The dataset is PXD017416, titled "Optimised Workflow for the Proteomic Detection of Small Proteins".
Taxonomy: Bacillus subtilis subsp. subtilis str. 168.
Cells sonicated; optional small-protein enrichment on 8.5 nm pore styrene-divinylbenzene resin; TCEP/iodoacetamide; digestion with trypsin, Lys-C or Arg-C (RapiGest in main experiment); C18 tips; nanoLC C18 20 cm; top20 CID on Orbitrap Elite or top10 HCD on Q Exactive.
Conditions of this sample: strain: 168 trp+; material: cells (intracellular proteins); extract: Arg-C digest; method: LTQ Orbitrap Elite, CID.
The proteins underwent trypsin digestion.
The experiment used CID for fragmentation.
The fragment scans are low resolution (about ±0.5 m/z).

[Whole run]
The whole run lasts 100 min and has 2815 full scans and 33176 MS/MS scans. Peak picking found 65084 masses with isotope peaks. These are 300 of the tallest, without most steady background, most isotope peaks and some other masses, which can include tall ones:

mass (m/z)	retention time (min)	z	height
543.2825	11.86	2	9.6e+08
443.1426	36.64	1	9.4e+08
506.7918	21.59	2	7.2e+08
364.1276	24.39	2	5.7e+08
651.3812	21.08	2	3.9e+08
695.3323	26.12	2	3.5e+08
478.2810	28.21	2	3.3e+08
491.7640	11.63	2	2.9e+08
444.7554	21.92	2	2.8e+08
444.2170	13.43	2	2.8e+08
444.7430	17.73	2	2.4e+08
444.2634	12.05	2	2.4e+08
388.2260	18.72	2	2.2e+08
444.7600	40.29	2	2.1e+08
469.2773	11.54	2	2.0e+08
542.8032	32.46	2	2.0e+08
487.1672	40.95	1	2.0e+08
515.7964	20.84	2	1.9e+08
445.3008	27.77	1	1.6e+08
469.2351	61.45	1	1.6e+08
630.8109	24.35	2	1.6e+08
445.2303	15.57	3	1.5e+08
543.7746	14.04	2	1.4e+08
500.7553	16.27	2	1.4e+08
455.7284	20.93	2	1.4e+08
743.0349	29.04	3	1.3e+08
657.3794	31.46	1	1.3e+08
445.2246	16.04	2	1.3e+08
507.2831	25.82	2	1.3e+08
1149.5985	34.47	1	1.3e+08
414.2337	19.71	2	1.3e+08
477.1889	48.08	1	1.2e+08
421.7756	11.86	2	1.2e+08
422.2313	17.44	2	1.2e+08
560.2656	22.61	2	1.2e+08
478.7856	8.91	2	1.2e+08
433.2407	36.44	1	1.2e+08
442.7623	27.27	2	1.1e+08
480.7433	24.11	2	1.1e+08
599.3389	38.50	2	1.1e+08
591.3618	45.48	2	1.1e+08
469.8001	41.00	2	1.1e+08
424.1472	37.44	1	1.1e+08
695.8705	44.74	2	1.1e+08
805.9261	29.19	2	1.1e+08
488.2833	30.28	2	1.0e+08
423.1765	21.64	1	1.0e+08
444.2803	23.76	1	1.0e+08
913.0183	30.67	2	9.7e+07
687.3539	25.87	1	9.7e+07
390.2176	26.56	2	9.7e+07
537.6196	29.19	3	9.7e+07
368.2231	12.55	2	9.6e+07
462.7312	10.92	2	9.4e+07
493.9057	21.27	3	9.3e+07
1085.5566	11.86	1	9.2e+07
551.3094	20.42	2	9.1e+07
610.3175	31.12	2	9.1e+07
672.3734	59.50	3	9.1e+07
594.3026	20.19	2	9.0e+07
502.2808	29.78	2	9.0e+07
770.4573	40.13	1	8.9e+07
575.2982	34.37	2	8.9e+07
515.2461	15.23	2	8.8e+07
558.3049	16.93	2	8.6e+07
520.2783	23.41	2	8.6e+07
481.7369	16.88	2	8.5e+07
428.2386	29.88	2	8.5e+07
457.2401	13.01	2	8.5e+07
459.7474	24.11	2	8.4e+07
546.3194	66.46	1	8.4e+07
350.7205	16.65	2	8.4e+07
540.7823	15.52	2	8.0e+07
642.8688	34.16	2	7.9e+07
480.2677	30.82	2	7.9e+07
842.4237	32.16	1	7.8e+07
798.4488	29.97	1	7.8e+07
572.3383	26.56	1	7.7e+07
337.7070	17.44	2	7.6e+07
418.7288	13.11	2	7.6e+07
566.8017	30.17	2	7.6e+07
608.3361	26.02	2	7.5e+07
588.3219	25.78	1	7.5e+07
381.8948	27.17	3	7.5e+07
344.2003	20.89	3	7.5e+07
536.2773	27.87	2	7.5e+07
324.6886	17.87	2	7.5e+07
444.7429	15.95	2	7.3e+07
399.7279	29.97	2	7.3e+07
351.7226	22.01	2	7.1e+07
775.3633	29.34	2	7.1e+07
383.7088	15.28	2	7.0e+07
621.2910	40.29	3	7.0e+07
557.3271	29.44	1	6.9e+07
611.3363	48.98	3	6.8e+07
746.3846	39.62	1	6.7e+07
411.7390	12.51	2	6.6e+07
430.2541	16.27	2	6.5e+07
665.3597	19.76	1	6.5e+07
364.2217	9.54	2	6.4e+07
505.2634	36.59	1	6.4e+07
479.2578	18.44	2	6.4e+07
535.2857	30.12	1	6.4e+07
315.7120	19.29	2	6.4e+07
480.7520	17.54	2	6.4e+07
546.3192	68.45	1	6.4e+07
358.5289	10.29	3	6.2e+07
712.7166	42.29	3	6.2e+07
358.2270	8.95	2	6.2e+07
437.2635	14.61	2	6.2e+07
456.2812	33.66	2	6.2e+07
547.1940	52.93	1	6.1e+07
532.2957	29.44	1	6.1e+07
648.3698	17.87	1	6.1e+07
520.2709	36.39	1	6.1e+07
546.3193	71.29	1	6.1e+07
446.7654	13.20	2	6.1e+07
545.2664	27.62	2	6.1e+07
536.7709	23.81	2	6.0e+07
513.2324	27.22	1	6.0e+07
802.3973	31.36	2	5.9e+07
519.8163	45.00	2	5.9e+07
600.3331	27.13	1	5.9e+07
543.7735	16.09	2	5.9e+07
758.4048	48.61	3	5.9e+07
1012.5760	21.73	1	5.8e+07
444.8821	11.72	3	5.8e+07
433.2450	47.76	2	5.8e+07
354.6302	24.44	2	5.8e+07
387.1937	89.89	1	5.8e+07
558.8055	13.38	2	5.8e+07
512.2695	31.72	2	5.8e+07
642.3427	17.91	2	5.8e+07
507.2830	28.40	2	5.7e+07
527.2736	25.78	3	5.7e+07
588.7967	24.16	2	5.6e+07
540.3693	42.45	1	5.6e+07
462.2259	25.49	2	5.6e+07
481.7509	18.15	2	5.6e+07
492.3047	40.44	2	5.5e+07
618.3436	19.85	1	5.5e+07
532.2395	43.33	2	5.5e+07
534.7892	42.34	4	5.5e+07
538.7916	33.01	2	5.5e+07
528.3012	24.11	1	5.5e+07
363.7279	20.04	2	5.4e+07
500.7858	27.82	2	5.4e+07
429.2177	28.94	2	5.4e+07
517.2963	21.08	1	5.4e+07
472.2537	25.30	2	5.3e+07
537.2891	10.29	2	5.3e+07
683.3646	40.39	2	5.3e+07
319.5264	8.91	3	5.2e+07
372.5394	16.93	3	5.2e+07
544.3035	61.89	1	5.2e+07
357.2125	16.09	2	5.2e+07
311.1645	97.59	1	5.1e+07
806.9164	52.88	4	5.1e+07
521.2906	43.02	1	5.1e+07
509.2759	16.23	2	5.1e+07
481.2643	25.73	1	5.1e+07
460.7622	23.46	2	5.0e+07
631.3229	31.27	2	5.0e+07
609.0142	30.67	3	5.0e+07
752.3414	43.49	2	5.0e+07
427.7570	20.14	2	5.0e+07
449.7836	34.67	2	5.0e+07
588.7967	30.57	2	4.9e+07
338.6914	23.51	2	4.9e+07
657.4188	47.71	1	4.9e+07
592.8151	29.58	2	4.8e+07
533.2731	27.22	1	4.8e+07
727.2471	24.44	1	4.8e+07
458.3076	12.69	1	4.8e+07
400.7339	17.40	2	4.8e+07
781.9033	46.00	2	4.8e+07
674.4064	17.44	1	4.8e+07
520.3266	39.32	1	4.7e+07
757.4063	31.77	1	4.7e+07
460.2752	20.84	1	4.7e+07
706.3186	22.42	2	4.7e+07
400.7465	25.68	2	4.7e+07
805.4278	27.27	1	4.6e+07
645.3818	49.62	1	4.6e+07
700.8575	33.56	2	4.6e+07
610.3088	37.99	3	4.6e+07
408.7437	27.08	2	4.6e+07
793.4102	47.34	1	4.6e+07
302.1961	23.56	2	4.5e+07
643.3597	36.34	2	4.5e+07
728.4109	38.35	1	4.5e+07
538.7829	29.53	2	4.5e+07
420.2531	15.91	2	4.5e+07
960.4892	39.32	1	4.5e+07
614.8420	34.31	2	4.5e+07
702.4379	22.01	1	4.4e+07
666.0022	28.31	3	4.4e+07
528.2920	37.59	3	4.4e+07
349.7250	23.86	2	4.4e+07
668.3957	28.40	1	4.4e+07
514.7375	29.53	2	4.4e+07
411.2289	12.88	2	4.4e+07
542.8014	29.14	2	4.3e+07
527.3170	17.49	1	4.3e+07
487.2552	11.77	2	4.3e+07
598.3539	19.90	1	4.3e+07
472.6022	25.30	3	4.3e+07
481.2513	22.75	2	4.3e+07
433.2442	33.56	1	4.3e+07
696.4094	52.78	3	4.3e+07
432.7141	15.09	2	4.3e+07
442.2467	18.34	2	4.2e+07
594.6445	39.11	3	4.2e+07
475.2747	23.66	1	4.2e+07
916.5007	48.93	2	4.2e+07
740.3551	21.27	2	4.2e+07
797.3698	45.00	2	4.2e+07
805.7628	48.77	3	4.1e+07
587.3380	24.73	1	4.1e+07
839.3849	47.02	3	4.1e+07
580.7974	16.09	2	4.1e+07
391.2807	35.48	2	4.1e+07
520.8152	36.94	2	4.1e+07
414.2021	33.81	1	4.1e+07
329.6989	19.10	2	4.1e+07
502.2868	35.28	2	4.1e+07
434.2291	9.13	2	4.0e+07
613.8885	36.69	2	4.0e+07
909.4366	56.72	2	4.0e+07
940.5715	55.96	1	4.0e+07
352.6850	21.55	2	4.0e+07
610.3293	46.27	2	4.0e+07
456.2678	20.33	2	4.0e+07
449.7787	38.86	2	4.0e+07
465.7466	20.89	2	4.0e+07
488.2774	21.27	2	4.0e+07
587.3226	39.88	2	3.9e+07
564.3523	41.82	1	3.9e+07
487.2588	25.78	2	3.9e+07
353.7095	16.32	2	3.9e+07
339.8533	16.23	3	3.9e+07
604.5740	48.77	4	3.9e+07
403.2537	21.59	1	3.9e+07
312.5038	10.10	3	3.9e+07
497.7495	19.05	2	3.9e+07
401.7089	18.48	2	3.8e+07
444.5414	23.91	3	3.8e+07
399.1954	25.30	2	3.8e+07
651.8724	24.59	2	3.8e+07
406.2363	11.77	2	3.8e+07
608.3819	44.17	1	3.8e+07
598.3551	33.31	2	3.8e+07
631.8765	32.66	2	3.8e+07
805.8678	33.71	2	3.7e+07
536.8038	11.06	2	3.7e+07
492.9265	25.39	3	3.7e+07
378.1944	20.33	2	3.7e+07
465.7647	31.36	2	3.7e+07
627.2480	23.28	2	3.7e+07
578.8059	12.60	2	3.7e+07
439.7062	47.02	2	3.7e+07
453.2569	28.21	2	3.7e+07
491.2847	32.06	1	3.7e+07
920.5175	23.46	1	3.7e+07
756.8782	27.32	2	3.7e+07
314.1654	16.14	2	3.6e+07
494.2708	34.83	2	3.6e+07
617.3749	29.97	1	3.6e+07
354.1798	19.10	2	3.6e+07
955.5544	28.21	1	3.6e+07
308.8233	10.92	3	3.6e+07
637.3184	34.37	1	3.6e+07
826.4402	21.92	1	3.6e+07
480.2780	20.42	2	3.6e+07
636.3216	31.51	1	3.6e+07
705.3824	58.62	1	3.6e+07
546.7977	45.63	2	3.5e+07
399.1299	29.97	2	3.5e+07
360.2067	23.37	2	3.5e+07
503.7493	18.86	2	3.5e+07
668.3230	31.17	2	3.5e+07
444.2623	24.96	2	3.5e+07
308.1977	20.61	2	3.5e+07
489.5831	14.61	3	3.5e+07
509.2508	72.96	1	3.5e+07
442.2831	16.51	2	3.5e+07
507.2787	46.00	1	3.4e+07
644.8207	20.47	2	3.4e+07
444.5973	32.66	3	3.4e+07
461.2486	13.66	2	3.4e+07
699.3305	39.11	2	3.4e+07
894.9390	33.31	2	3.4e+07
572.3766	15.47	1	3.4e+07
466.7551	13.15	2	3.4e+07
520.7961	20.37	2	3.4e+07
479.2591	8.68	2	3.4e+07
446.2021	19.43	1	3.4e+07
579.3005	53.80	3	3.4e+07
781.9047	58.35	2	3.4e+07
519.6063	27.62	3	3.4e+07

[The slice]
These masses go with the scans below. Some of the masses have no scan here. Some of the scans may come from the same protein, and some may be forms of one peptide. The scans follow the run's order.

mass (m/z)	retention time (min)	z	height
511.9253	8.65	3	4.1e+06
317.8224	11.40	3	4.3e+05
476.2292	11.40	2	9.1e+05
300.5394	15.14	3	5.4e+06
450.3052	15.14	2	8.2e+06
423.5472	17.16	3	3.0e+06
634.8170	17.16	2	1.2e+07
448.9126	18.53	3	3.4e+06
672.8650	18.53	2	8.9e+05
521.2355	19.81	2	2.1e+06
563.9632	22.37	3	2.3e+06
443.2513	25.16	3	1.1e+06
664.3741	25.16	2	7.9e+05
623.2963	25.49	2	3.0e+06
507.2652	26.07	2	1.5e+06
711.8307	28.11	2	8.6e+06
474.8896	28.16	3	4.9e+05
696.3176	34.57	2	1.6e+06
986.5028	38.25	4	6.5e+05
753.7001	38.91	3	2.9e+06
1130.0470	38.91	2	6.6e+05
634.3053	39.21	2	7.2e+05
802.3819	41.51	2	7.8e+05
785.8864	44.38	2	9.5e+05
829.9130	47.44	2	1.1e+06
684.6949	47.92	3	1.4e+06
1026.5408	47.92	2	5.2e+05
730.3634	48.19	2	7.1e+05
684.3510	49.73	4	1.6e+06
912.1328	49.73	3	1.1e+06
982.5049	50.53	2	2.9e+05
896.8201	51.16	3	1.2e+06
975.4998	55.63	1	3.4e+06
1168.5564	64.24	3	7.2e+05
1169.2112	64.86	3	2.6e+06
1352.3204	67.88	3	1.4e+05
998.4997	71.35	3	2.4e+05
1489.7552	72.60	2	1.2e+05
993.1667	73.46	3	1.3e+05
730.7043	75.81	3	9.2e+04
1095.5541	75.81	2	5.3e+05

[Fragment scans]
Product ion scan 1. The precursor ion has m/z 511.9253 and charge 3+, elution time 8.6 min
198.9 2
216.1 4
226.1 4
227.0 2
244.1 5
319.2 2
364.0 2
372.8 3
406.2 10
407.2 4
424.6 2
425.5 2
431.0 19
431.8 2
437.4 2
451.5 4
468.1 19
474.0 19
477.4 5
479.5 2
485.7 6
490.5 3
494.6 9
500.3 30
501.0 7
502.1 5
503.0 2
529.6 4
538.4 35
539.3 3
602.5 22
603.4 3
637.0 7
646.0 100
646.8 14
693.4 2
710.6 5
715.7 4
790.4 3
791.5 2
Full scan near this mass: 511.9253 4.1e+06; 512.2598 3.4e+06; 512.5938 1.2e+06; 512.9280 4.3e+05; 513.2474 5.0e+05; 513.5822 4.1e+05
Candidate: NESKERPSSISGSR (99%)
Fragment ions: a2 at 216.1 | b2-H2O at 226.1 | b6++ at 372.8 | y4 at 406.2 | y4 iso1 at 407.2 | y12+++ at 431.0 | y13-H2O+++ at 468.1 | y9++ or y13+++ at 474.0 | y10++ at 538.4 | y11++ at 602.5 | y12++ at 646.0 | y7 at 693.4 | y13++ at 710.6 | y8 at 790.4 | y8 iso1 at 791.5

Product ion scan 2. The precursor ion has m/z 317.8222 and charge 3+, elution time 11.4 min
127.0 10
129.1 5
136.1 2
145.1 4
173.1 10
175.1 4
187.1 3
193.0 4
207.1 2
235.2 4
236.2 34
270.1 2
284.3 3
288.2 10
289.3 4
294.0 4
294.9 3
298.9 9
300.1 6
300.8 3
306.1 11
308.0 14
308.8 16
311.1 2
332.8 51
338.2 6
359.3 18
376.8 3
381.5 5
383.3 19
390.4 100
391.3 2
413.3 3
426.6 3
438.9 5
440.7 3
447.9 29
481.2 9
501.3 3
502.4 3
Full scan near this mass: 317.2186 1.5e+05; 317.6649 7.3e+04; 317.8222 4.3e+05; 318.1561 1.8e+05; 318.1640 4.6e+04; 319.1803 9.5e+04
Candidate: DANFESLR (90%)
Fragment ions: y1 at 175.1 | b2 at 187.1 | y2 at 288.2 | b6++ at 332.8 | y6++ at 383.3

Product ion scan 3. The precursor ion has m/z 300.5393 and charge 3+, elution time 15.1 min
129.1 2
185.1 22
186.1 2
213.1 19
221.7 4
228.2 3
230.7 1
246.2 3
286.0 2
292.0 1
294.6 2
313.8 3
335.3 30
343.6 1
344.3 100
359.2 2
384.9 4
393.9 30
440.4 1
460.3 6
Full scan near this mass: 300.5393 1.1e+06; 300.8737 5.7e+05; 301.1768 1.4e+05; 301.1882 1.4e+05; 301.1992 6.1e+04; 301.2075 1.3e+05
Candidate: LVVKTIAR (99%)
Fragment ions: a2 at 185.1 | b2 at 213.1 | y4-H2O++ at 221.7 | y2-H2O at 228.2 | y2 at 246.2 | y6-H2O++ at 335.3 | y6++ at 344.3 | y7-H2O++ at 384.9 | y7++ at 393.9 | b4 at 440.4 | y4 at 460.3

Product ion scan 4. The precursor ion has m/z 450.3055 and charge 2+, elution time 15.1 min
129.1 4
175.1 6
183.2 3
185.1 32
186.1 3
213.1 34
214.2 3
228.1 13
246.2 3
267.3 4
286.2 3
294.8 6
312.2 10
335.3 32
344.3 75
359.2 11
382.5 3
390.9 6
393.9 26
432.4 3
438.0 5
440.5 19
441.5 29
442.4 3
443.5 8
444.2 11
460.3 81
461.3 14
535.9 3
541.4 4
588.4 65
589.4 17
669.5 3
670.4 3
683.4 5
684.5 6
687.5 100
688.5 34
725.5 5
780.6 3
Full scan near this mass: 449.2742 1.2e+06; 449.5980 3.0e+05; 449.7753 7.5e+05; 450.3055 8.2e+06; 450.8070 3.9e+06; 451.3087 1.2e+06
Same neutral mass as scan 3, in a different charge state and at about the same time. Recurring here: that scan's b2, y2, y4, y6++ and y7++.
Candidate: LVVKTIAR (99%)
Fragment ions: y1 at 175.1 | a2 at 185.1 | b2 at 213.1 | y2-H2O at 228.1 | y2 at 246.2 | y5++ at 294.8 | b3 at 312.2 | y6-H2O++ at 335.3 | y6++ at 344.3 | y3 at 359.2 | y7++ at 393.9 | parent-H2O++ at 441.5 | y4 at 460.3 | y4 iso1 at 461.3 | b5 at 541.4 | y5 at 588.4 | y5 iso1 at 589.4 | y6-H2O at 669.5 | y6 at 687.5 | y6 iso1 at 688.5 | b7 at 725.5

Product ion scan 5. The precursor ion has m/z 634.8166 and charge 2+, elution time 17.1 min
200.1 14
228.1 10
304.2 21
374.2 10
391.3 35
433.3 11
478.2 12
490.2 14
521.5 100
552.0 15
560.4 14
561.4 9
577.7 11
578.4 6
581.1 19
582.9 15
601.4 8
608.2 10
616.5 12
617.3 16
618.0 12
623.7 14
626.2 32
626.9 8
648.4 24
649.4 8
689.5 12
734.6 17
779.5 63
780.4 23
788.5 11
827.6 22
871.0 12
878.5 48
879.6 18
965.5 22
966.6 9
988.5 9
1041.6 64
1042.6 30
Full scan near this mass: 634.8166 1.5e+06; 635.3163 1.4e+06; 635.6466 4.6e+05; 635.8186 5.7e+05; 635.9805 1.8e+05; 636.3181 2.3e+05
Candidate: NIYVMSKEER (99%)
Fragment ions: a2 at 200.1 | b2 at 228.1 | y2 at 304.2 | b3-NH3 at 374.2 | b3 at 391.3 | y3 at 433.3 | b4 at 490.2 | y8++ at 521.5 | y4 at 561.4 | parent-H2O++ at 626.2 | y5 at 648.4 | y5 iso1 at 649.4 | y6 at 779.5 | y6 iso1 at 780.4 | y7 at 878.5 | y7 iso1 at 879.6 | b8 at 965.5 | b8 iso1 at 966.6 | y8 at 1041.6 | y8 iso1 at 1042.6

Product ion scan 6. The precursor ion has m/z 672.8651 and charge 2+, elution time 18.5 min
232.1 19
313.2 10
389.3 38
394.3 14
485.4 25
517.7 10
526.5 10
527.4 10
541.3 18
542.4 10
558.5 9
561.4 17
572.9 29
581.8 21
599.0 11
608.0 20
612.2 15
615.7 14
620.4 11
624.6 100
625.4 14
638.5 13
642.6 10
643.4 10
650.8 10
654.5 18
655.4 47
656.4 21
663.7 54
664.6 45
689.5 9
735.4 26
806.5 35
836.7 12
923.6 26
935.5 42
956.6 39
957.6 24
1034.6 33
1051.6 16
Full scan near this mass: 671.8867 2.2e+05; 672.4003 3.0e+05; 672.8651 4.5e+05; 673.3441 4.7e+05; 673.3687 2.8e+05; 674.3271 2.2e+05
Candidate: PPVQSFKGDTIR (99%)
Fragment ions: y3 at 389.3 | a4 at 394.3 | y9++ at 526.5 | y5 at 561.4 | y11++ at 624.6 | b6-H2O at 638.5 | b6 at 656.4 | parent-H2O++ at 663.7 | y6 at 689.5 | y7 at 836.7 | y8 at 923.6 | b9 at 956.6 | b9 iso1 at 957.6 | y9-NH3 at 1034.6 | y9 at 1051.6

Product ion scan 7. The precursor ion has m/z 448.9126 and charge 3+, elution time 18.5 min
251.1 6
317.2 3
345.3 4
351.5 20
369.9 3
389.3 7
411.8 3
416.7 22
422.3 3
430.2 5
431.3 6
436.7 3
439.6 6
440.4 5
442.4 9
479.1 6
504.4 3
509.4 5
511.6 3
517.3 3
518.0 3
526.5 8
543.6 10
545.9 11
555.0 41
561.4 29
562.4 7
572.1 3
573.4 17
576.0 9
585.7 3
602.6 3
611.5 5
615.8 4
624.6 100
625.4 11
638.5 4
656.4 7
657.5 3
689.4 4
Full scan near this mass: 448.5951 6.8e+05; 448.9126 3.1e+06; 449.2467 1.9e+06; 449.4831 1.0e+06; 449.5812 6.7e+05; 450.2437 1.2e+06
Same neutral mass as scan 6, in a different charge state and at about the same time. The peaks in common include scan 6's b6, y3, y5, y6, y9++ and y11++.
Candidate: PPVQSFKGDTIR (99%)
Fragment ions: y9+++ at 351.5 | y3 at 389.3 | y11+++ at 416.7 | b4 at 422.3 | y4 at 504.4 | b5 at 509.4 | y9++ at 526.5 | y5 at 561.4 | y5 iso1 at 562.4 | y10++ at 576.0 | y11++ at 624.6 | b6 at 656.4 | b6 iso1 at 657.5 | y6 at 689.4

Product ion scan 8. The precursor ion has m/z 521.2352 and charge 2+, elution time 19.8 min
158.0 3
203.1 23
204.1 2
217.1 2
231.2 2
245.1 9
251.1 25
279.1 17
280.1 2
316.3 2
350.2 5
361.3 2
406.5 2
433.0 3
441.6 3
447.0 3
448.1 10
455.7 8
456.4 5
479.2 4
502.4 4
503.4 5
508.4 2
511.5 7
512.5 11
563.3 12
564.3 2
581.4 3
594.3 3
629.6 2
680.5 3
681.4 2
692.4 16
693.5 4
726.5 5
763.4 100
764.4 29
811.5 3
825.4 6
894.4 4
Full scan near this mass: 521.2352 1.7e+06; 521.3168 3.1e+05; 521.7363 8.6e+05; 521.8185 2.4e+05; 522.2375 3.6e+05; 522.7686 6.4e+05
Candidate: FMAEDSSVR (99%)
Fragment ions: a2 at 251.1 | b2 at 279.1 | b3 at 350.2 | y3 at 361.3 | y8++ or y4 at 448.1 | b4 at 479.2 | parent-H2O++ at 512.5 | y5 at 563.3 | y5 iso1 at 564.3 | b5 at 594.3 | y6 at 692.4 | y6 iso1 at 693.5 | y7 at 763.4 | y7 iso1 at 764.4 | y8 at 894.4

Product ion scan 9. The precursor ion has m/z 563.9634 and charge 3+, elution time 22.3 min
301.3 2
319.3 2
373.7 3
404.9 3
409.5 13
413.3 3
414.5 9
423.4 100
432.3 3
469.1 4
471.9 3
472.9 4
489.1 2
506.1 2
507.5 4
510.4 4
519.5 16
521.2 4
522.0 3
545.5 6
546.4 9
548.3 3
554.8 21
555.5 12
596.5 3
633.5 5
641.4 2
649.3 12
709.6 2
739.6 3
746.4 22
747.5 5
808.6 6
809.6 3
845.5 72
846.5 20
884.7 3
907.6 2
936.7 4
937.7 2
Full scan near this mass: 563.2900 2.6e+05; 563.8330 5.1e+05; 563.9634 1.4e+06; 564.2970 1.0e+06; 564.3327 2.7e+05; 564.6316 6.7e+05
Candidate: LVKNAGYVPVTEEDR (99%)
Fragment ions: b7++ at 373.7 | b8-H2O++ or y7-H2O++ at 414.5 | y7++ or b8++ at 423.4 | b9++ at 471.9 | y8++ at 472.9 | y4 at 548.3 | y9++ at 554.8 | a6 at 555.5 | y5 at 649.3 | y13++ at 739.6 | b7 at 746.4 | b7 iso1 at 747.5 | y7 or b8 at 845.5

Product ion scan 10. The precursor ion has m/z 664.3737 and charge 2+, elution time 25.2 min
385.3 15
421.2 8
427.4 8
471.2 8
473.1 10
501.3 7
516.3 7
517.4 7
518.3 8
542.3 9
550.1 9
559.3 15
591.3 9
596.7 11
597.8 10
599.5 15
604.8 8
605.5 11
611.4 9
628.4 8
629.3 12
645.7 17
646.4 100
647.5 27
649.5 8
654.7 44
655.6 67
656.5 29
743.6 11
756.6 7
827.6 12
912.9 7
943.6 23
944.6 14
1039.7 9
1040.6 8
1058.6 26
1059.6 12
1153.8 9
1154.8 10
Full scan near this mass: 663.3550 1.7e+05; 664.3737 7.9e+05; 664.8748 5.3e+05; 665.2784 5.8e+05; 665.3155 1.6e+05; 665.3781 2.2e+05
Candidate: LRDSLNQLVNR (99%)
Fragment ions: b3 at 385.3 | y4 at 501.3 | y5-H2O at 611.4 | y5 at 629.3 | parent-H2O++ at 655.6 | y6 at 743.6 | b7 at 827.6 | y8 at 943.6 | y8 iso1 at 944.6 | b9 at 1039.7 | y9 at 1058.6 | y9 iso1 at 1059.6 | b10 at 1153.8

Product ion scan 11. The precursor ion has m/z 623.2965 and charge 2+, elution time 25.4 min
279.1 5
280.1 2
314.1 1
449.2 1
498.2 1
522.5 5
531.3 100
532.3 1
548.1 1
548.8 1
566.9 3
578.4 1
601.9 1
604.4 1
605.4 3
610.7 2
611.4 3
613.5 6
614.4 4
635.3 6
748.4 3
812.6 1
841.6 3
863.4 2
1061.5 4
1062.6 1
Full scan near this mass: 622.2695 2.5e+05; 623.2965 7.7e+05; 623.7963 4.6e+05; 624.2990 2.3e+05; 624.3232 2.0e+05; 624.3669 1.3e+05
Candidate: LAPTDLGENC(cam)R (99%)
Fragment ions: y3 at 449.2 | y9-H2O++ at 522.5 | y9++ at 531.3 | y10++ at 566.9 | y4 at 578.4 | b6 at 611.4 | y5 at 635.3 | y6 at 748.4 | y7 at 863.4 | y9 at 1061.5 | y9 iso1 at 1062.6

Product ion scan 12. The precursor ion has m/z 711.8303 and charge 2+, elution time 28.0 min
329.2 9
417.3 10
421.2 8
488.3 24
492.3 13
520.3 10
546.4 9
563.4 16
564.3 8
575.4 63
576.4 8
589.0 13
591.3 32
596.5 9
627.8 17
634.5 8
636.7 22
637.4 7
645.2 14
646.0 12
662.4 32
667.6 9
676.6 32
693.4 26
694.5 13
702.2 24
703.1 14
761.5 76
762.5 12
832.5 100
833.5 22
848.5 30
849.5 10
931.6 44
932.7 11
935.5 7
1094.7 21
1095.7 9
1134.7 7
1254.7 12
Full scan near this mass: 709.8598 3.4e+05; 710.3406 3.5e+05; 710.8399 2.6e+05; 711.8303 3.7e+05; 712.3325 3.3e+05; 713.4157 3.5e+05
Candidate: APC(cam)YVAWSAQNR (99%)
Fragment ions: b3 at 329.2 | y3 at 417.3 | y4 at 488.3 | b4 at 492.3 | a5 at 563.4 | y5 at 575.4 | y5 iso1 at 576.4 | b5 at 591.3 | a6 at 634.5 | b6 at 662.4 | y11-H2O++ at 667.6 | y11++ at 676.6 | y6 at 761.5 | y6 iso1 at 762.5 | y7 at 832.5 | y7 iso1 at 833.5 | b7 at 848.5 | b7 iso1 at 849.5 | y8 at 931.6 | y8 iso1 at 932.7 | b8 at 935.5 | y9 at 1094.7 | y9 iso1 at 1095.7 | b10 at 1134.7 | y10 at 1254.7

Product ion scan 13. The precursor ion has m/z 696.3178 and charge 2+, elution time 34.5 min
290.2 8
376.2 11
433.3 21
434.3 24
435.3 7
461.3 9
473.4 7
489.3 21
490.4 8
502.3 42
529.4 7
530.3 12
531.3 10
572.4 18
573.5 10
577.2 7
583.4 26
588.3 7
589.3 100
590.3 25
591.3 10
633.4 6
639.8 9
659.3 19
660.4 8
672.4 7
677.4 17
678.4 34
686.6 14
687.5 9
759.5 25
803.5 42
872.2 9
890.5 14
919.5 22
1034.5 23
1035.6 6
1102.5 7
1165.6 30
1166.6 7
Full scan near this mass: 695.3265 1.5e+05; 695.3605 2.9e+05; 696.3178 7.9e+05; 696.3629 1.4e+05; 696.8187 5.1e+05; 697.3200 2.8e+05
Candidate: ILMDC(cam)GISPDDR (99%)
Fragment ions: y2 at 290.2 | b4 at 473.4 | y4 at 502.3 | y5-NH3 at 572.4 | y10++ at 583.4 | y5 at 589.3 | y5 iso1 at 590.3 | b5 at 633.4 | y11++ at 639.8 | b6-H2O at 672.4 | y7 at 759.5 | b7 at 803.5 | b8 at 890.5 | y8 at 919.5 | y9 at 1034.5 | y9 iso1 at 1035.6 | b10 at 1102.5 | y10 at 1165.6 | y10 iso1 at 1166.6

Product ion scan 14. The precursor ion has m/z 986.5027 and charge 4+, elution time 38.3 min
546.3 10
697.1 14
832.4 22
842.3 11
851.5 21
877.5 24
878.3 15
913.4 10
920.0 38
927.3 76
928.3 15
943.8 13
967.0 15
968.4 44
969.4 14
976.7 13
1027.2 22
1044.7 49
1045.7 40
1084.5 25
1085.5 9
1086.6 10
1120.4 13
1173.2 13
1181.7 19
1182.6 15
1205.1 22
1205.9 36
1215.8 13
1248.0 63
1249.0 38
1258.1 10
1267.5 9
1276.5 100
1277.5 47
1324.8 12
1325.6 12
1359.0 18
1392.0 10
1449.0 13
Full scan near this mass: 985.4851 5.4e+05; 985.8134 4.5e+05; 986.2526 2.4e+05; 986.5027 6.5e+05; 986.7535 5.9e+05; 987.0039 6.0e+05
Candidate: AVKKPYTLVNNYGPTEN(deam)TVVATSAEIHPEEGSLSIGR (55%); else AVKKPYTLVN(deam)NYGPTENTVVATSAEIHPEEGSLSIGR (5%); else AVKKPYTLVNN(deam)YGPTENTVVATSAEIHPEEGSLSIGR (5%)
These differ only in where the modification sits.
Fragment ions for the leading candidate: y16++ at 842.3 | y17++ at 877.5 | y18++ at 927.3 | y19++ at 976.7 | y20++ at 1027.2 | y10 at 1044.7 | y10 iso1 at 1045.7 | y21++ at 1084.5 | y11 at 1181.7 | y11 iso1 at 1182.6 | y34+++ at 1215.8 | y24++ at 1248.0 | y25++ at 1276.5 | b25++ at 1325.6 | b12 at 1392.0 | b13 at 1449.0

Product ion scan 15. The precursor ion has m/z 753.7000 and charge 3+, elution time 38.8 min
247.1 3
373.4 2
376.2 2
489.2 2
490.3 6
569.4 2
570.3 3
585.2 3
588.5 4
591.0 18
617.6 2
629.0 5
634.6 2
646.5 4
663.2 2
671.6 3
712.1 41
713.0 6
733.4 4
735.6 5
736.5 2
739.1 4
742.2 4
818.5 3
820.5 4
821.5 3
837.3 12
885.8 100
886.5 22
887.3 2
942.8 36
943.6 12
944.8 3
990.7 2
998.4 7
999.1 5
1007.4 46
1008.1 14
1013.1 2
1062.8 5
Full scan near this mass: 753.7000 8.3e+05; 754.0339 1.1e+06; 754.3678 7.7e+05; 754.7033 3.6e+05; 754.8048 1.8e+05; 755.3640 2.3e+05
Candidate: FVENPYSPGSLMYKTGDVVR (90%)
Fragment ions: b2 at 247.1 | y3 at 373.4 | b3 at 376.2 | b4 at 490.3 | b5-NH3 at 570.3 | y16+++ at 591.0 | y6 at 646.5 | y13++ at 712.1 | b6-NH3 at 733.4 | b7 at 837.3 | y16++ at 885.8 | y17++ at 942.8 | y18++ at 1007.4

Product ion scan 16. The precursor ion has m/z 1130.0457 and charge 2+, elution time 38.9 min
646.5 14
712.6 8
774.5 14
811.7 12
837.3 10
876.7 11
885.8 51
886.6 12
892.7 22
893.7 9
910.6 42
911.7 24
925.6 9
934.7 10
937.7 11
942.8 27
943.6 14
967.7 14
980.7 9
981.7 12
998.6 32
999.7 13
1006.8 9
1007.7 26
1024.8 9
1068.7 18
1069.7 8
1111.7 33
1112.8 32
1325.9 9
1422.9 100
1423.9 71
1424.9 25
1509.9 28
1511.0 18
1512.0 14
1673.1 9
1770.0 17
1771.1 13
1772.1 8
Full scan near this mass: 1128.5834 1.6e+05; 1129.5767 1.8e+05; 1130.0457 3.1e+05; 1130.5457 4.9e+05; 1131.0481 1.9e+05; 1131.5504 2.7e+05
The same neutral mass as scan 15, at another charge and at about the same time. Recurring here: that scan's y6, y16++ and y17++.
Candidate: FVENPYSPGSLMYKTGDVVR (90%)
Fragment ions: y6 at 646.5 | y7 at 774.5 | y15++ or b7 at 837.3 | y16-H2O++ at 876.7 | y16++ at 885.8 | b8 at 934.7 | y8 at 937.7 | y17++ at 942.8 | y9 at 1068.7 | y9 iso1 at 1069.7 | y12 at 1325.9 | y13 at 1422.9 | y13 iso1 at 1423.9 | y14 at 1509.9 | y14 iso1 at 1511.0 | y15 at 1673.1 | y16 at 1770.0 | y16 iso1 at 1771.1

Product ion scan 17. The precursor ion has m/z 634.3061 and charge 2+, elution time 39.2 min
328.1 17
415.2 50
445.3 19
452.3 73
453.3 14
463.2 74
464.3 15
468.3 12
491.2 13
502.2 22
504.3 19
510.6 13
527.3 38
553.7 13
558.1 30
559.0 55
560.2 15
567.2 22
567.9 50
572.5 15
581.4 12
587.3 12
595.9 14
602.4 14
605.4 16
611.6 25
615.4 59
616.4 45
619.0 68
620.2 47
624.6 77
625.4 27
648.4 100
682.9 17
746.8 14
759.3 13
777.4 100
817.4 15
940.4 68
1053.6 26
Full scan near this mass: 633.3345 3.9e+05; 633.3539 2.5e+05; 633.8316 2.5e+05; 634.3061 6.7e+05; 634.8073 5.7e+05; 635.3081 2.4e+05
Candidate: VDLYEPDAFAK (70%)
Fragment ions: b3 at 328.1 | b4 at 491.2 | y9++ at 527.3 | y6 at 648.4 | y7-H2O at 759.3 | y7 at 777.4 | y8 at 940.4 | y9 at 1053.6

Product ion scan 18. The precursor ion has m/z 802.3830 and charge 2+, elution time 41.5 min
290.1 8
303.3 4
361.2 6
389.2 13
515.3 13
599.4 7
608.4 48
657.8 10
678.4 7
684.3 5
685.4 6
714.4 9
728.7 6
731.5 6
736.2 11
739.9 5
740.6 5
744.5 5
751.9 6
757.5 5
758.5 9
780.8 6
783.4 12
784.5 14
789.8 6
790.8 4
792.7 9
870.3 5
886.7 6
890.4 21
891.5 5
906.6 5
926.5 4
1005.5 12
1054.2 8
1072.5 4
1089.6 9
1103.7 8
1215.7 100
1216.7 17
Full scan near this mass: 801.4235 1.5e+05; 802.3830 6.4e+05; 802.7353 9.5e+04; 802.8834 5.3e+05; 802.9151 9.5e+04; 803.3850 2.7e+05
Candidate: AAFVPIDPDYPDQR (99%)
Fragment ions: b3 at 290.1 | y2 at 303.3 | a4 at 361.2 | b4 at 389.2 | y4 at 515.3 | b6 at 599.4 | y10++ at 608.4 | y11++ at 657.8 | y5 at 678.4 | b7 at 714.4 | y12++ at 731.5 | a8 at 783.4 | y7 at 890.4 | y7 iso1 at 891.5 | b9 at 926.5 | y8 at 1005.5 | b10-NH3 at 1072.5 | b10 at 1089.6 | y10 at 1215.7 | y10 iso1 at 1216.7

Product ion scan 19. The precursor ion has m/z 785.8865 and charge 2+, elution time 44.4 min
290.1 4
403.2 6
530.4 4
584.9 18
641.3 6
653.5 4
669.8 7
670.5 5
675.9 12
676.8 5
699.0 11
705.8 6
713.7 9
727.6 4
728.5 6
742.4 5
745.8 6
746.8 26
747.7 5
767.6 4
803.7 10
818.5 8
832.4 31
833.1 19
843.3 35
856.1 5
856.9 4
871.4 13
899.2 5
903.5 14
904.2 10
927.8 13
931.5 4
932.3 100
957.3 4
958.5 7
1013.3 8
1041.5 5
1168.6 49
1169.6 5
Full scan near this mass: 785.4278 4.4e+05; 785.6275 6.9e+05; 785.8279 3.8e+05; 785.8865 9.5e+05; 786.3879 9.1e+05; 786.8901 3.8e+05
Candidate: AAFLPIDPDTPEER (90%)
Fragment ions: b3 at 290.1 | b4 at 403.2 | y4 at 530.4 | y10++ at 584.9 | b7 at 728.5 | y7 at 843.3 | y8 at 958.5 | b10 at 1041.5 | y10 at 1168.6 | y10 iso1 at 1169.6

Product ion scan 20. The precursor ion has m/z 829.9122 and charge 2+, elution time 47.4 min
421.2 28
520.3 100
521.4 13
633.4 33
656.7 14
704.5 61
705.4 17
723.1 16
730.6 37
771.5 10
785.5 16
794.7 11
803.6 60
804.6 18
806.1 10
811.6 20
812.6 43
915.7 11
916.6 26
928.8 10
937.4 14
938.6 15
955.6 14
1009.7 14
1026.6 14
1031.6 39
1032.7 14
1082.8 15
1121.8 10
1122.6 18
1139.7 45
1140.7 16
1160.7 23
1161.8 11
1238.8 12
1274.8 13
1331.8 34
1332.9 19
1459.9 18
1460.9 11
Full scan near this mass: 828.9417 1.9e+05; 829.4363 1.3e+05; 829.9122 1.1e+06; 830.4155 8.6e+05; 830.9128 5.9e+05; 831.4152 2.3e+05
Candidate: AQGAGNEDIVAIVMDR (99%)
Fragment ions: y3 at 421.2 | y4 at 520.3 | y4 iso1 at 521.4 | y5 at 633.4 | y6 at 704.5 | y6 iso1 at 705.4 | y14++ at 730.6 | y7-H2O or y15-H2O++ at 785.5 | y15++ at 794.7 | y7 at 803.6 | y7 iso1 at 804.6 | y8 at 916.6 | b10 at 955.6 | b11 at 1026.6 | y9 at 1031.6 | y9 iso1 at 1032.7 | b12-NH3 at 1122.6 | b12 at 1139.7 | b12 iso1 at 1140.7 | y10 at 1160.7 | y10 iso1 at 1161.8 | b13 at 1238.8 | y11 at 1274.8 | y12 at 1331.8 | y12 iso1 at 1332.9 | y14 at 1459.9 | y14 iso1 at 1460.9

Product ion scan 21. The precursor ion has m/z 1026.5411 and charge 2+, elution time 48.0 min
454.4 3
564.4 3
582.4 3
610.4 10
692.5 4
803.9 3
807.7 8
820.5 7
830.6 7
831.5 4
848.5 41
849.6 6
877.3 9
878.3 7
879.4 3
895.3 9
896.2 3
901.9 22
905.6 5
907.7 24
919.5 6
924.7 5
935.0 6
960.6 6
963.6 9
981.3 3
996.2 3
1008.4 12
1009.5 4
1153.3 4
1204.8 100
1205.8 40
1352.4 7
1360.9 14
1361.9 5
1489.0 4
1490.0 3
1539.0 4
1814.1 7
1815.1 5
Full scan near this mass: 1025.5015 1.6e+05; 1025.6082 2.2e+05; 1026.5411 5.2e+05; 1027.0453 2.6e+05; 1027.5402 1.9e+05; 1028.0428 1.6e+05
Candidate: THPDLQGVPGMFVNTVALR (90%)
Fragment ions: b5 at 564.4 | b6 at 692.5 | a8 at 820.5 | b8-H2O at 830.6 | b8 at 848.5 | b8 iso1 at 849.6 | y17++ at 907.7 | y11 at 1204.8 | y11 iso1 at 1205.8 | y13 at 1360.9 | y14 at 1489.0 | y14 iso1 at 1490.0 | y17 at 1814.1 | y17 iso1 at 1815.1

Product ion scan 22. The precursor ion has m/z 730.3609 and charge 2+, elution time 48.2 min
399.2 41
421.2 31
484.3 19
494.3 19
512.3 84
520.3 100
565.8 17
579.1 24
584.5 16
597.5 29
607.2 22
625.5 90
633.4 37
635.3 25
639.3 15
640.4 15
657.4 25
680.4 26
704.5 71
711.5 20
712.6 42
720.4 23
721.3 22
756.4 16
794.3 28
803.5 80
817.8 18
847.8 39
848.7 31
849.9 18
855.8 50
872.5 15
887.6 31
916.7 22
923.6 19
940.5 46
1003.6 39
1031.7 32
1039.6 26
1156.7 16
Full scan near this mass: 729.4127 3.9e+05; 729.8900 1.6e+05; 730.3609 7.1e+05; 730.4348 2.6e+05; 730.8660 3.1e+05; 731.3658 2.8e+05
Relative to scan 20, the neutral mass is about 199.10 Da lighter. Shared peaks include that scan's y3, y4, y5, y6, y7, y8 and y9. Shifted by that mass: scan 20's b10 to 756.4 (b8 here), b12 to 940.5 (b10 here), b13 to 1039.6 (b11 here).
Candidate: GAGNEDIVAIVMDR (99%)
Fragment ions: y3 at 421.2 | y4 at 520.3 | y5 at 633.4 | b7-H2O at 639.3 | b7 at 657.4 | y6 at 704.5 | b8 at 756.4 | y7 at 803.5 | y8 at 916.7 | b10-NH3 at 923.6 | b10 at 940.5 | y9 at 1031.7 | b11 at 1039.6

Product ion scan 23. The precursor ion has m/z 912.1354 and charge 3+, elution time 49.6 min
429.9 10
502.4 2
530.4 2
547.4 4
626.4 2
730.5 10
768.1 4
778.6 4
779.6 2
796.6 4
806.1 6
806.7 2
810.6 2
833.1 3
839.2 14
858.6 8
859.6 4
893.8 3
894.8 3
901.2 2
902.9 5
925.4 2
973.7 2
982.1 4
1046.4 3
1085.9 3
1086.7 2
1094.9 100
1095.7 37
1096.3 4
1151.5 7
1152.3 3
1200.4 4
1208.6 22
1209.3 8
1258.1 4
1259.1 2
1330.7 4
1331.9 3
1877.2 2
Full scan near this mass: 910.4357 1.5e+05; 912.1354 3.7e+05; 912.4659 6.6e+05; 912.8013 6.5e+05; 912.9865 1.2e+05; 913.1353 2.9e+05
Candidate: GYVNLPELTEKQFLEDPFRPGER (90%)
Fragment ions: y7++ at 429.9 | b5-NH3 at 530.4 | b5 at 547.4 | y18+++ at 730.5 | y20+++ at 806.1 | y21+++ at 839.2 | y7 at 858.6 | y7 iso1 at 859.6 | y15++ at 925.4 | y17++ at 1046.4 | y18++ at 1094.9 | y19++ at 1151.5 | y20++ at 1208.6 | y21++ at 1258.1

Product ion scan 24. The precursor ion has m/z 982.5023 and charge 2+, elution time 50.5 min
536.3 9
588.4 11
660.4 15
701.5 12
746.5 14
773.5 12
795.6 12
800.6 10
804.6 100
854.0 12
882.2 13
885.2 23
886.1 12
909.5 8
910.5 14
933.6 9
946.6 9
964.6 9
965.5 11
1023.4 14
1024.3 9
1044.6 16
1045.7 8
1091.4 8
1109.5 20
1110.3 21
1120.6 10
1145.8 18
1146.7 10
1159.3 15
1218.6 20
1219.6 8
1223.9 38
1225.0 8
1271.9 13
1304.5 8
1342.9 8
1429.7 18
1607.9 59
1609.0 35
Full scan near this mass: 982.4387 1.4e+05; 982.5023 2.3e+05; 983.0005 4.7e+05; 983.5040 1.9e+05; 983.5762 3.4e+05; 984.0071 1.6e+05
Candidate: GISVPDSYTGDVILLDGSR (90%)
Fragment ions: y6 at 660.4 | y7 at 773.5 | y15-H2O++ at 795.6 | y15++ at 804.6 | y16++ at 854.0 | y10 at 1044.6 | y10 iso1 at 1045.7 | y11 at 1145.8 | y11 iso1 at 1146.7 | y15 at 1607.9 | y15 iso1 at 1609.0

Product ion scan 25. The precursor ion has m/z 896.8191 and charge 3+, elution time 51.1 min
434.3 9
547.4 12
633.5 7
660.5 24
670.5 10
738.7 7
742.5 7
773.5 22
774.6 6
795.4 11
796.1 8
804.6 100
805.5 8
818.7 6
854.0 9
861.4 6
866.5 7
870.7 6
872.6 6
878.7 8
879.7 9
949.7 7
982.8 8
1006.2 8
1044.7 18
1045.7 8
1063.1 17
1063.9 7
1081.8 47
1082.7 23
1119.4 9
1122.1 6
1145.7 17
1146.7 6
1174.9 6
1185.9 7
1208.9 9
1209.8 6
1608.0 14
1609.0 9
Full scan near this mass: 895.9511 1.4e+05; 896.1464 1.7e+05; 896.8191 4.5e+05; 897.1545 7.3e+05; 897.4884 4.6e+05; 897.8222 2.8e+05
Compared with scan 24, the neutral mass is about 724.45 Da heavier. Shared peaks include that scan's y6, y7, y10, y11, y15, y15++ and y16++.
Candidate: LLLKQEGISVPDSYTGDVILLDGSR (90%)
Fragment ions: y4 at 434.3 | y5 at 547.4 | y6 at 660.5 | y7 at 773.5 | y7 iso1 at 774.6 | y15-H2O++ at 795.4 | y15++ at 804.6 | y16++ at 854.0 | y8 at 872.6 | b8-NH3 at 878.7 | b18-H2O++ at 949.7 | y19++ or b9 at 982.8 | b19-H2O++ at 1006.2 | y10 at 1044.7 | y10 iso1 at 1045.7 | b20-H2O++ or b20-NH3++ at 1063.1 | b10 at 1081.8 | b10 iso1 at 1082.7 | b21-H2O++ at 1119.4 | y11 at 1145.7 | y11 iso1 at 1146.7 | b22++ at 1185.9 | y15 at 1608.0 | y15 iso1 at 1609.0

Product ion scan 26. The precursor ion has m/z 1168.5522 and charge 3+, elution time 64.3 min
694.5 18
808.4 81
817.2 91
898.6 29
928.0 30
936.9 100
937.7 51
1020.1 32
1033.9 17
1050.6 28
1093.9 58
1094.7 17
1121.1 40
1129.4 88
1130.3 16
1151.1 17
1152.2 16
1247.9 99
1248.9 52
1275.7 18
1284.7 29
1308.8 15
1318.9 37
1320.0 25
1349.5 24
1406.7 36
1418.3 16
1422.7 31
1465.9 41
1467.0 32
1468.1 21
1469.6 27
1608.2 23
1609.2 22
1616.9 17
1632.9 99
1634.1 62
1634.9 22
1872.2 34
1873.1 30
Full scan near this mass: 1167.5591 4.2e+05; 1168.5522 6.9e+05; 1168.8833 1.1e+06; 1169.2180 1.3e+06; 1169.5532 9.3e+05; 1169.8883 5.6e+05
Candidate: SALDGNLLNHLVAFENYPLDQELENGSMEDR (90%)
Fragment ions: y6 at 694.5 | y7 at 808.4 | y14++ at 817.2 | b9 or y15++ at 898.6 | b17++ at 936.9 | y17++ at 1020.1 | y9 at 1050.6 | y18++ at 1093.9 | y19++ at 1129.4 | b12 at 1247.9 | b12 iso1 at 1248.9 | b13 at 1318.9 | b13 iso1 at 1320.0 | y12 at 1422.7 | b14 at 1465.9 | b14 iso1 at 1467.0 | b29++ or y28-H2O++ at 1608.2 | y28++ at 1616.9 | y14 at 1632.9 | y14 iso1 at 1634.1 | b17 at 1872.2 | b17 iso1 at 1873.1

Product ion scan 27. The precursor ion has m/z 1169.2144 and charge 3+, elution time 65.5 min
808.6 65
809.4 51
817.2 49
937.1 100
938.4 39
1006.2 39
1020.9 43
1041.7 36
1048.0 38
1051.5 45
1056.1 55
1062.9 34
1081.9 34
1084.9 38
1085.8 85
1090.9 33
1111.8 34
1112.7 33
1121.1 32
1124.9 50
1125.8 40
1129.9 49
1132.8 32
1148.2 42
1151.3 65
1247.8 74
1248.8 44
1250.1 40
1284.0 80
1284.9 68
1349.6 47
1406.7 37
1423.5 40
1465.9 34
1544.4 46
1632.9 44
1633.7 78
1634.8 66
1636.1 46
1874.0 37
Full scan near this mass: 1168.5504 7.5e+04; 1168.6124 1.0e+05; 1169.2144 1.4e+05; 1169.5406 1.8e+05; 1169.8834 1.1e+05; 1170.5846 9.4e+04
Candidate: SALDGNLLNHLVAFENYPLDQELEN(deam)GSMEDR via the M+1 peak (40%); else SALDGNLLNHLVAFEN(deam)YPLDQELEN(deam)GSMEDR (35%); else SALDGN(deam)LLNHLVAFENYPLDQELEN(deam)GSMEDR (5%)
Fragment ions for the leading candidate: y17++ at 1020.9 | b19++ at 1041.7 | y9 at 1051.5 | y19++ at 1129.9 | b12 at 1247.8 | b12 iso1 at 1248.8 | y12 at 1423.5 | b14 at 1465.9 | y14 at 1633.7 | y14 iso1 at 1634.8

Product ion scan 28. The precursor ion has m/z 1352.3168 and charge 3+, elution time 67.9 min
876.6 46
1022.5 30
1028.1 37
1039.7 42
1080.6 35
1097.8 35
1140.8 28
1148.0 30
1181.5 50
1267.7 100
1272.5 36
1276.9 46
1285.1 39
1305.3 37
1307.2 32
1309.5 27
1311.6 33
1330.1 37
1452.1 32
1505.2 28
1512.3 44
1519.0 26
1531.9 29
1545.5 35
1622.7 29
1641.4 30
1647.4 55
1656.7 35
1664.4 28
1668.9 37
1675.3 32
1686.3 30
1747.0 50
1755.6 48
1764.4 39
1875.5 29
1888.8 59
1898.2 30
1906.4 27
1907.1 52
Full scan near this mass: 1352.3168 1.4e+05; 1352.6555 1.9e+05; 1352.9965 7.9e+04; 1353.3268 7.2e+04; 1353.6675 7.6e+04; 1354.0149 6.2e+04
Candidate: TILSLPLDENDEGNPETAVTAEN(deam)LAYMIYTSGTTGQPK (25%); else TILSLPLDEN(deam)DEGNPETAVTAENLAYMIYTSGTTGQPK (15%); else TILSLPLDENDEGN(deam)PETAVTAENLAYMIYTSGTTGQPK (10%)
These differ only in where the modification sits.
Fragment ions for the leading candidate: y9 at 876.6 | y10-NH3 at 1022.5 | y10 at 1039.7 | y24++ at 1272.5 | b25++ at 1305.3 | y25++ at 1330.1 | b27++ at 1452.1 | b31-H2O++ at 1675.3 | y33++ at 1764.4 | b36++ at 1906.4

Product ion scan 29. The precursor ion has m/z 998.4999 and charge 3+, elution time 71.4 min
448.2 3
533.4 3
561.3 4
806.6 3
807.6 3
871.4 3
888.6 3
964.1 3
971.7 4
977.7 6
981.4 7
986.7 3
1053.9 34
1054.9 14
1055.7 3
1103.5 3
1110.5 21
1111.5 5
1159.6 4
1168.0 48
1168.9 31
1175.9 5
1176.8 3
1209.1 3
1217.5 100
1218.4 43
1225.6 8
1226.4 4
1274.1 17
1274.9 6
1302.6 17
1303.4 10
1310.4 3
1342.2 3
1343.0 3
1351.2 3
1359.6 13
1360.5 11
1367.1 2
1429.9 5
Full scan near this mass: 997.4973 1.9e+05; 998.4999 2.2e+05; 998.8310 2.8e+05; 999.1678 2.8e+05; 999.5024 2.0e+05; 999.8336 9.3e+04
Candidate: M(ox)ENGIVDLPATLAEALEEFKSNEVMVK (90%)
Fragment ions: b4 at 448.2 | b5 at 561.3 | y7 at 806.6 | b8-NH3 at 871.4 | b8 at 888.6 | y19++ at 1053.9 | y20++ at 1110.5 | y21++ at 1168.0 | y22++ at 1217.5 | y23++ at 1274.1 | y24++ at 1302.6 | y25++ at 1359.6

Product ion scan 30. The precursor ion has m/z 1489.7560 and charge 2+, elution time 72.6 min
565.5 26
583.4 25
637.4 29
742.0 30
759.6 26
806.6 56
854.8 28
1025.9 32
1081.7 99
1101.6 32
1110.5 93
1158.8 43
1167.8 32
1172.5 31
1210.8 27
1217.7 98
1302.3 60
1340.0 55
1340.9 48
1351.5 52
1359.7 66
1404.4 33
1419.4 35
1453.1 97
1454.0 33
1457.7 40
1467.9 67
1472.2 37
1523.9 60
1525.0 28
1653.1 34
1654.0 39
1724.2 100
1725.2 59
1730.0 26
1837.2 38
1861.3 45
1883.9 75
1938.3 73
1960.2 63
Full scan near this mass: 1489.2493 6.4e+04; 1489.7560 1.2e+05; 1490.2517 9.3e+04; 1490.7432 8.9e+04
Candidate: MENGIVDLPATLAEALEEFKSNEVMVK via the M+1 peak (75%); else MEN(deam)GIVDLPATLAEALEEFKSNEVMVK (25%)
Deamidation and a 13C precursor both add about 1 Da.
Fragment ions for the leading candidate: b7 at 759.6 | y7 at 806.6 | b8-H2O at 854.8 | y9 at 1081.7 | y20++ at 1110.5 | y21++ at 1167.8 | y10 at 1210.8 | y24++ at 1302.3 | y11 at 1340.0 | y11 iso1 at 1340.9 | y25++ at 1359.7 | y12 at 1453.1 | y12 iso1 at 1454.0 | y13 at 1523.9 | y13 iso1 at 1525.0 | y14 at 1653.1 | y14 iso1 at 1654.0 | y15 at 1724.2 | y15 iso1 at 1725.2 | y16 at 1837.2 | y17 at 1938.3

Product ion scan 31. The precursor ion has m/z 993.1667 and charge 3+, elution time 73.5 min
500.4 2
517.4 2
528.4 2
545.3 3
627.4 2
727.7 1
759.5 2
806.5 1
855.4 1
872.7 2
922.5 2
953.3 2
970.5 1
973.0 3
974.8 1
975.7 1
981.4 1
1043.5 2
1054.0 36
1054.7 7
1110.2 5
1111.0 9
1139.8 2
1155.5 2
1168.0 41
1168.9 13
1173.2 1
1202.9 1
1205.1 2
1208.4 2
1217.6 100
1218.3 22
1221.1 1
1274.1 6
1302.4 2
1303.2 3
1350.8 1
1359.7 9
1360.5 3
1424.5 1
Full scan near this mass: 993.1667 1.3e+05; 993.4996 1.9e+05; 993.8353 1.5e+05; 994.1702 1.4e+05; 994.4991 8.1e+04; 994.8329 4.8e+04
Compared with scan 29, this peptide measures about 16.00 Da lighter. Recurring here: scan 29's y19++, y20++, y21++, y22++, y23++, y24++ and y25++. Shifted by that mass: scan 29's b5 to 545.3.
Candidate: MENGIVDLPATLAEALEEFKSNEVMVK (90%)
Fragment ions: a5 at 517.4 | b5 at 545.3 | y19++ at 1054.0 | y20++ at 1110.2 | y21++ at 1168.0 | y22++ at 1217.6 | y23++ at 1274.1 | y24++ at 1302.4 | y25++ at 1359.7

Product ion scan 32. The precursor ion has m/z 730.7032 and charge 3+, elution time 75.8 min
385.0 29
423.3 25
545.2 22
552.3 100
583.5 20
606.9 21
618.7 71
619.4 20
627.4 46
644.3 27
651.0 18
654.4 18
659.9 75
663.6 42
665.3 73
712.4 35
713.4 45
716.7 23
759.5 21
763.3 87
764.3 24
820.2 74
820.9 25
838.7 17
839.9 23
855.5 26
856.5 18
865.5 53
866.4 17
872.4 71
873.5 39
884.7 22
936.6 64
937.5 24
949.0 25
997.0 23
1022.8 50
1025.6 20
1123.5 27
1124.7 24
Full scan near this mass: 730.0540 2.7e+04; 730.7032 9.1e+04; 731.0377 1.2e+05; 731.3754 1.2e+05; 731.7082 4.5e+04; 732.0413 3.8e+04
Compared with scan 31, this peptide measures about 787.39 Da lighter. Shared peaks include that scan's b5. Shifted by that mass, divided by the ion's charge: scan 31's y19++ to 659.9 (y12++ here), y20++ to 716.7 (y13++ here).
Candidate: MENGIVDLPATLAEALEEFK (90%)
Fragment ions: y3 at 423.3 | b5 at 545.2 | y4 at 552.3 | b6 at 644.3 | y12-H2O++ at 651.0 | b13-H2O++ at 654.4 | y12++ at 659.9 | b13++ at 663.6 | y5 at 665.3 | y13++ at 716.7 | b15++ at 763.3 | b16++ at 820.2 | b8-NH3 at 855.5 | b8-NH3 iso1 at 856.5 | y7 at 865.5 | y7 iso1 at 866.4 | b8 at 872.4 | b8 iso1 at 873.5 | b17++ at 884.7 | y8 at 936.6 | y8 iso1 at 937.5 | b18++ at 949.0 | b19++ at 1022.8

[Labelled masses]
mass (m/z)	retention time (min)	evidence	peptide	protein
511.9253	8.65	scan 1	NESKERPSSISGSR	srfAB
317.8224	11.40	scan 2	DANFESLR	srfAB
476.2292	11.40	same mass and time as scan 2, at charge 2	DANFESLR	srfAB
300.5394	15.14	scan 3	LVVKTIAR	glnA
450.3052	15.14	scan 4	LVVKTIAR	glnA
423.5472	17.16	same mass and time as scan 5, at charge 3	NIYVMSKEER	glnA
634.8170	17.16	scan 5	NIYVMSKEER	glnA
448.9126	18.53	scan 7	PPVQSFKGDTIR	srfAB
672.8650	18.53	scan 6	PPVQSFKGDTIR	srfAB
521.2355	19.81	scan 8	FMAEDSSVR	srfAB
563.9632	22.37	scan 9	LVKNAGYVPVTEEDR	srfAB
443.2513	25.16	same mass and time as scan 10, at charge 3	LRDSLNQLVNR	srfAB
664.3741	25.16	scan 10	LRDSLNQLVNR	srfAB
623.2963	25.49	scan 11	LAPTDLGENC(cam)R	glnA
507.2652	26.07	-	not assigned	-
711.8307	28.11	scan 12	APC(cam)YVAWSAQNR	glnA
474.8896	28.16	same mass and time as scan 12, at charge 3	APC(cam)YVAWSAQNR	glnA
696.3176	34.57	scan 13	ILMDC(cam)GISPDDR	srfAB (or a close relative)
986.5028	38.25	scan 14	AVKKPYTLVNNYGPTEN(deam)TVVATSAEIHPEEGSLSIGR (uncertain)	srfAB (or a close relative), if the peptide is right
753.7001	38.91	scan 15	FVENPYSPGSLMYKTGDVVR	srfAB
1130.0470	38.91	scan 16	FVENPYSPGSLMYKTGDVVR	srfAB
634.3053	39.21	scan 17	VDLYEPDAFAK (uncertain)	srfAB, if the peptide is right
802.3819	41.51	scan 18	AAFVPIDPDYPDQR	srfAB (or a close relative)
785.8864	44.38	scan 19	AAFLPIDPDTPEER	srfAB
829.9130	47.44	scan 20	AQGAGNEDIVAIVMDR	srfAB
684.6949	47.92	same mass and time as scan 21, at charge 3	THPDLQGVPGMFVNTVALR	srfAB
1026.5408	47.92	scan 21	THPDLQGVPGMFVNTVALR	srfAB
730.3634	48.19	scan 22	GAGNEDIVAIVMDR	srfAB
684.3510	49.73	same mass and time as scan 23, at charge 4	GYVNLPELTEKQFLEDPFRPGER	srfAB
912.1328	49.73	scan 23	GYVNLPELTEKQFLEDPFRPGER	srfAB
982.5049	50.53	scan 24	GISVPDSYTGDVILLDGSR	srfAB (or a close relative)
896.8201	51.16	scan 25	LLLKQEGISVPDSYTGDVILLDGSR	srfAB (or a close relative)
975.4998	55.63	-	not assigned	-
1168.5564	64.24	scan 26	SALDGNLLNHLVAFENYPLDQELENGSMEDR	srfAB
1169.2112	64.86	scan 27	SALDGNLLNHLVAFENYPLDQELEN(deam)GSMEDR via the M+1 peak (only a guess)	srfAB, if the peptide is right
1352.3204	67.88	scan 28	TILSLPLDENDEGNPETAVTAEN(deam)LAYMIYTSGTTGQPK (only a guess)	srfAB, if the peptide is right
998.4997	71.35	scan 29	M(ox)ENGIVDLPATLAEALEEFKSNEVMVK	glnA
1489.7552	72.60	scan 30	MENGIVDLPATLAEALEEFKSNEVMVK via the M+1 peak (uncertain)	glnA
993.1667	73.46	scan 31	MENGIVDLPATLAEALEEFKSNEVMVK	glnA
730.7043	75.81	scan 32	MENGIVDLPATLAEALEEFK	glnA
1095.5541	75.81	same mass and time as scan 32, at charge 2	MENGIVDLPATLAEALEEFK	glnA

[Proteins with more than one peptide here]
- Scans 1, 2, 6, 7, 8, 9, 10, 13, 15, 16, 18, 19, 20, 21, 22, 23, 24, 25 and 26: 17 peptides of Surfactin synthase subunit 2 (srfAB, Q04747). These scans cover residues 340-370, 556-564, 634-648, 813-835, 1318-1336, 1540-1555, 1571-1584, 1624-1637, 1751-1758, 1865-1884, 2136-2146, 2296-2307, 2582-2593, 2616-2629 and 2641-2665 of its 3583 residues. 4 of the peptides could also come from a close relative. Scans 14, 17, 27 and 28 may belong here too.
- Scans 3, 4, 5, 11, 12, 29, 30, 31 and 32: 6 peptides of Glutamine synthetase (glnA, P12425). These scans cover residues 159-169, 216-223, 305-316 and 371-407 of its 444 residues.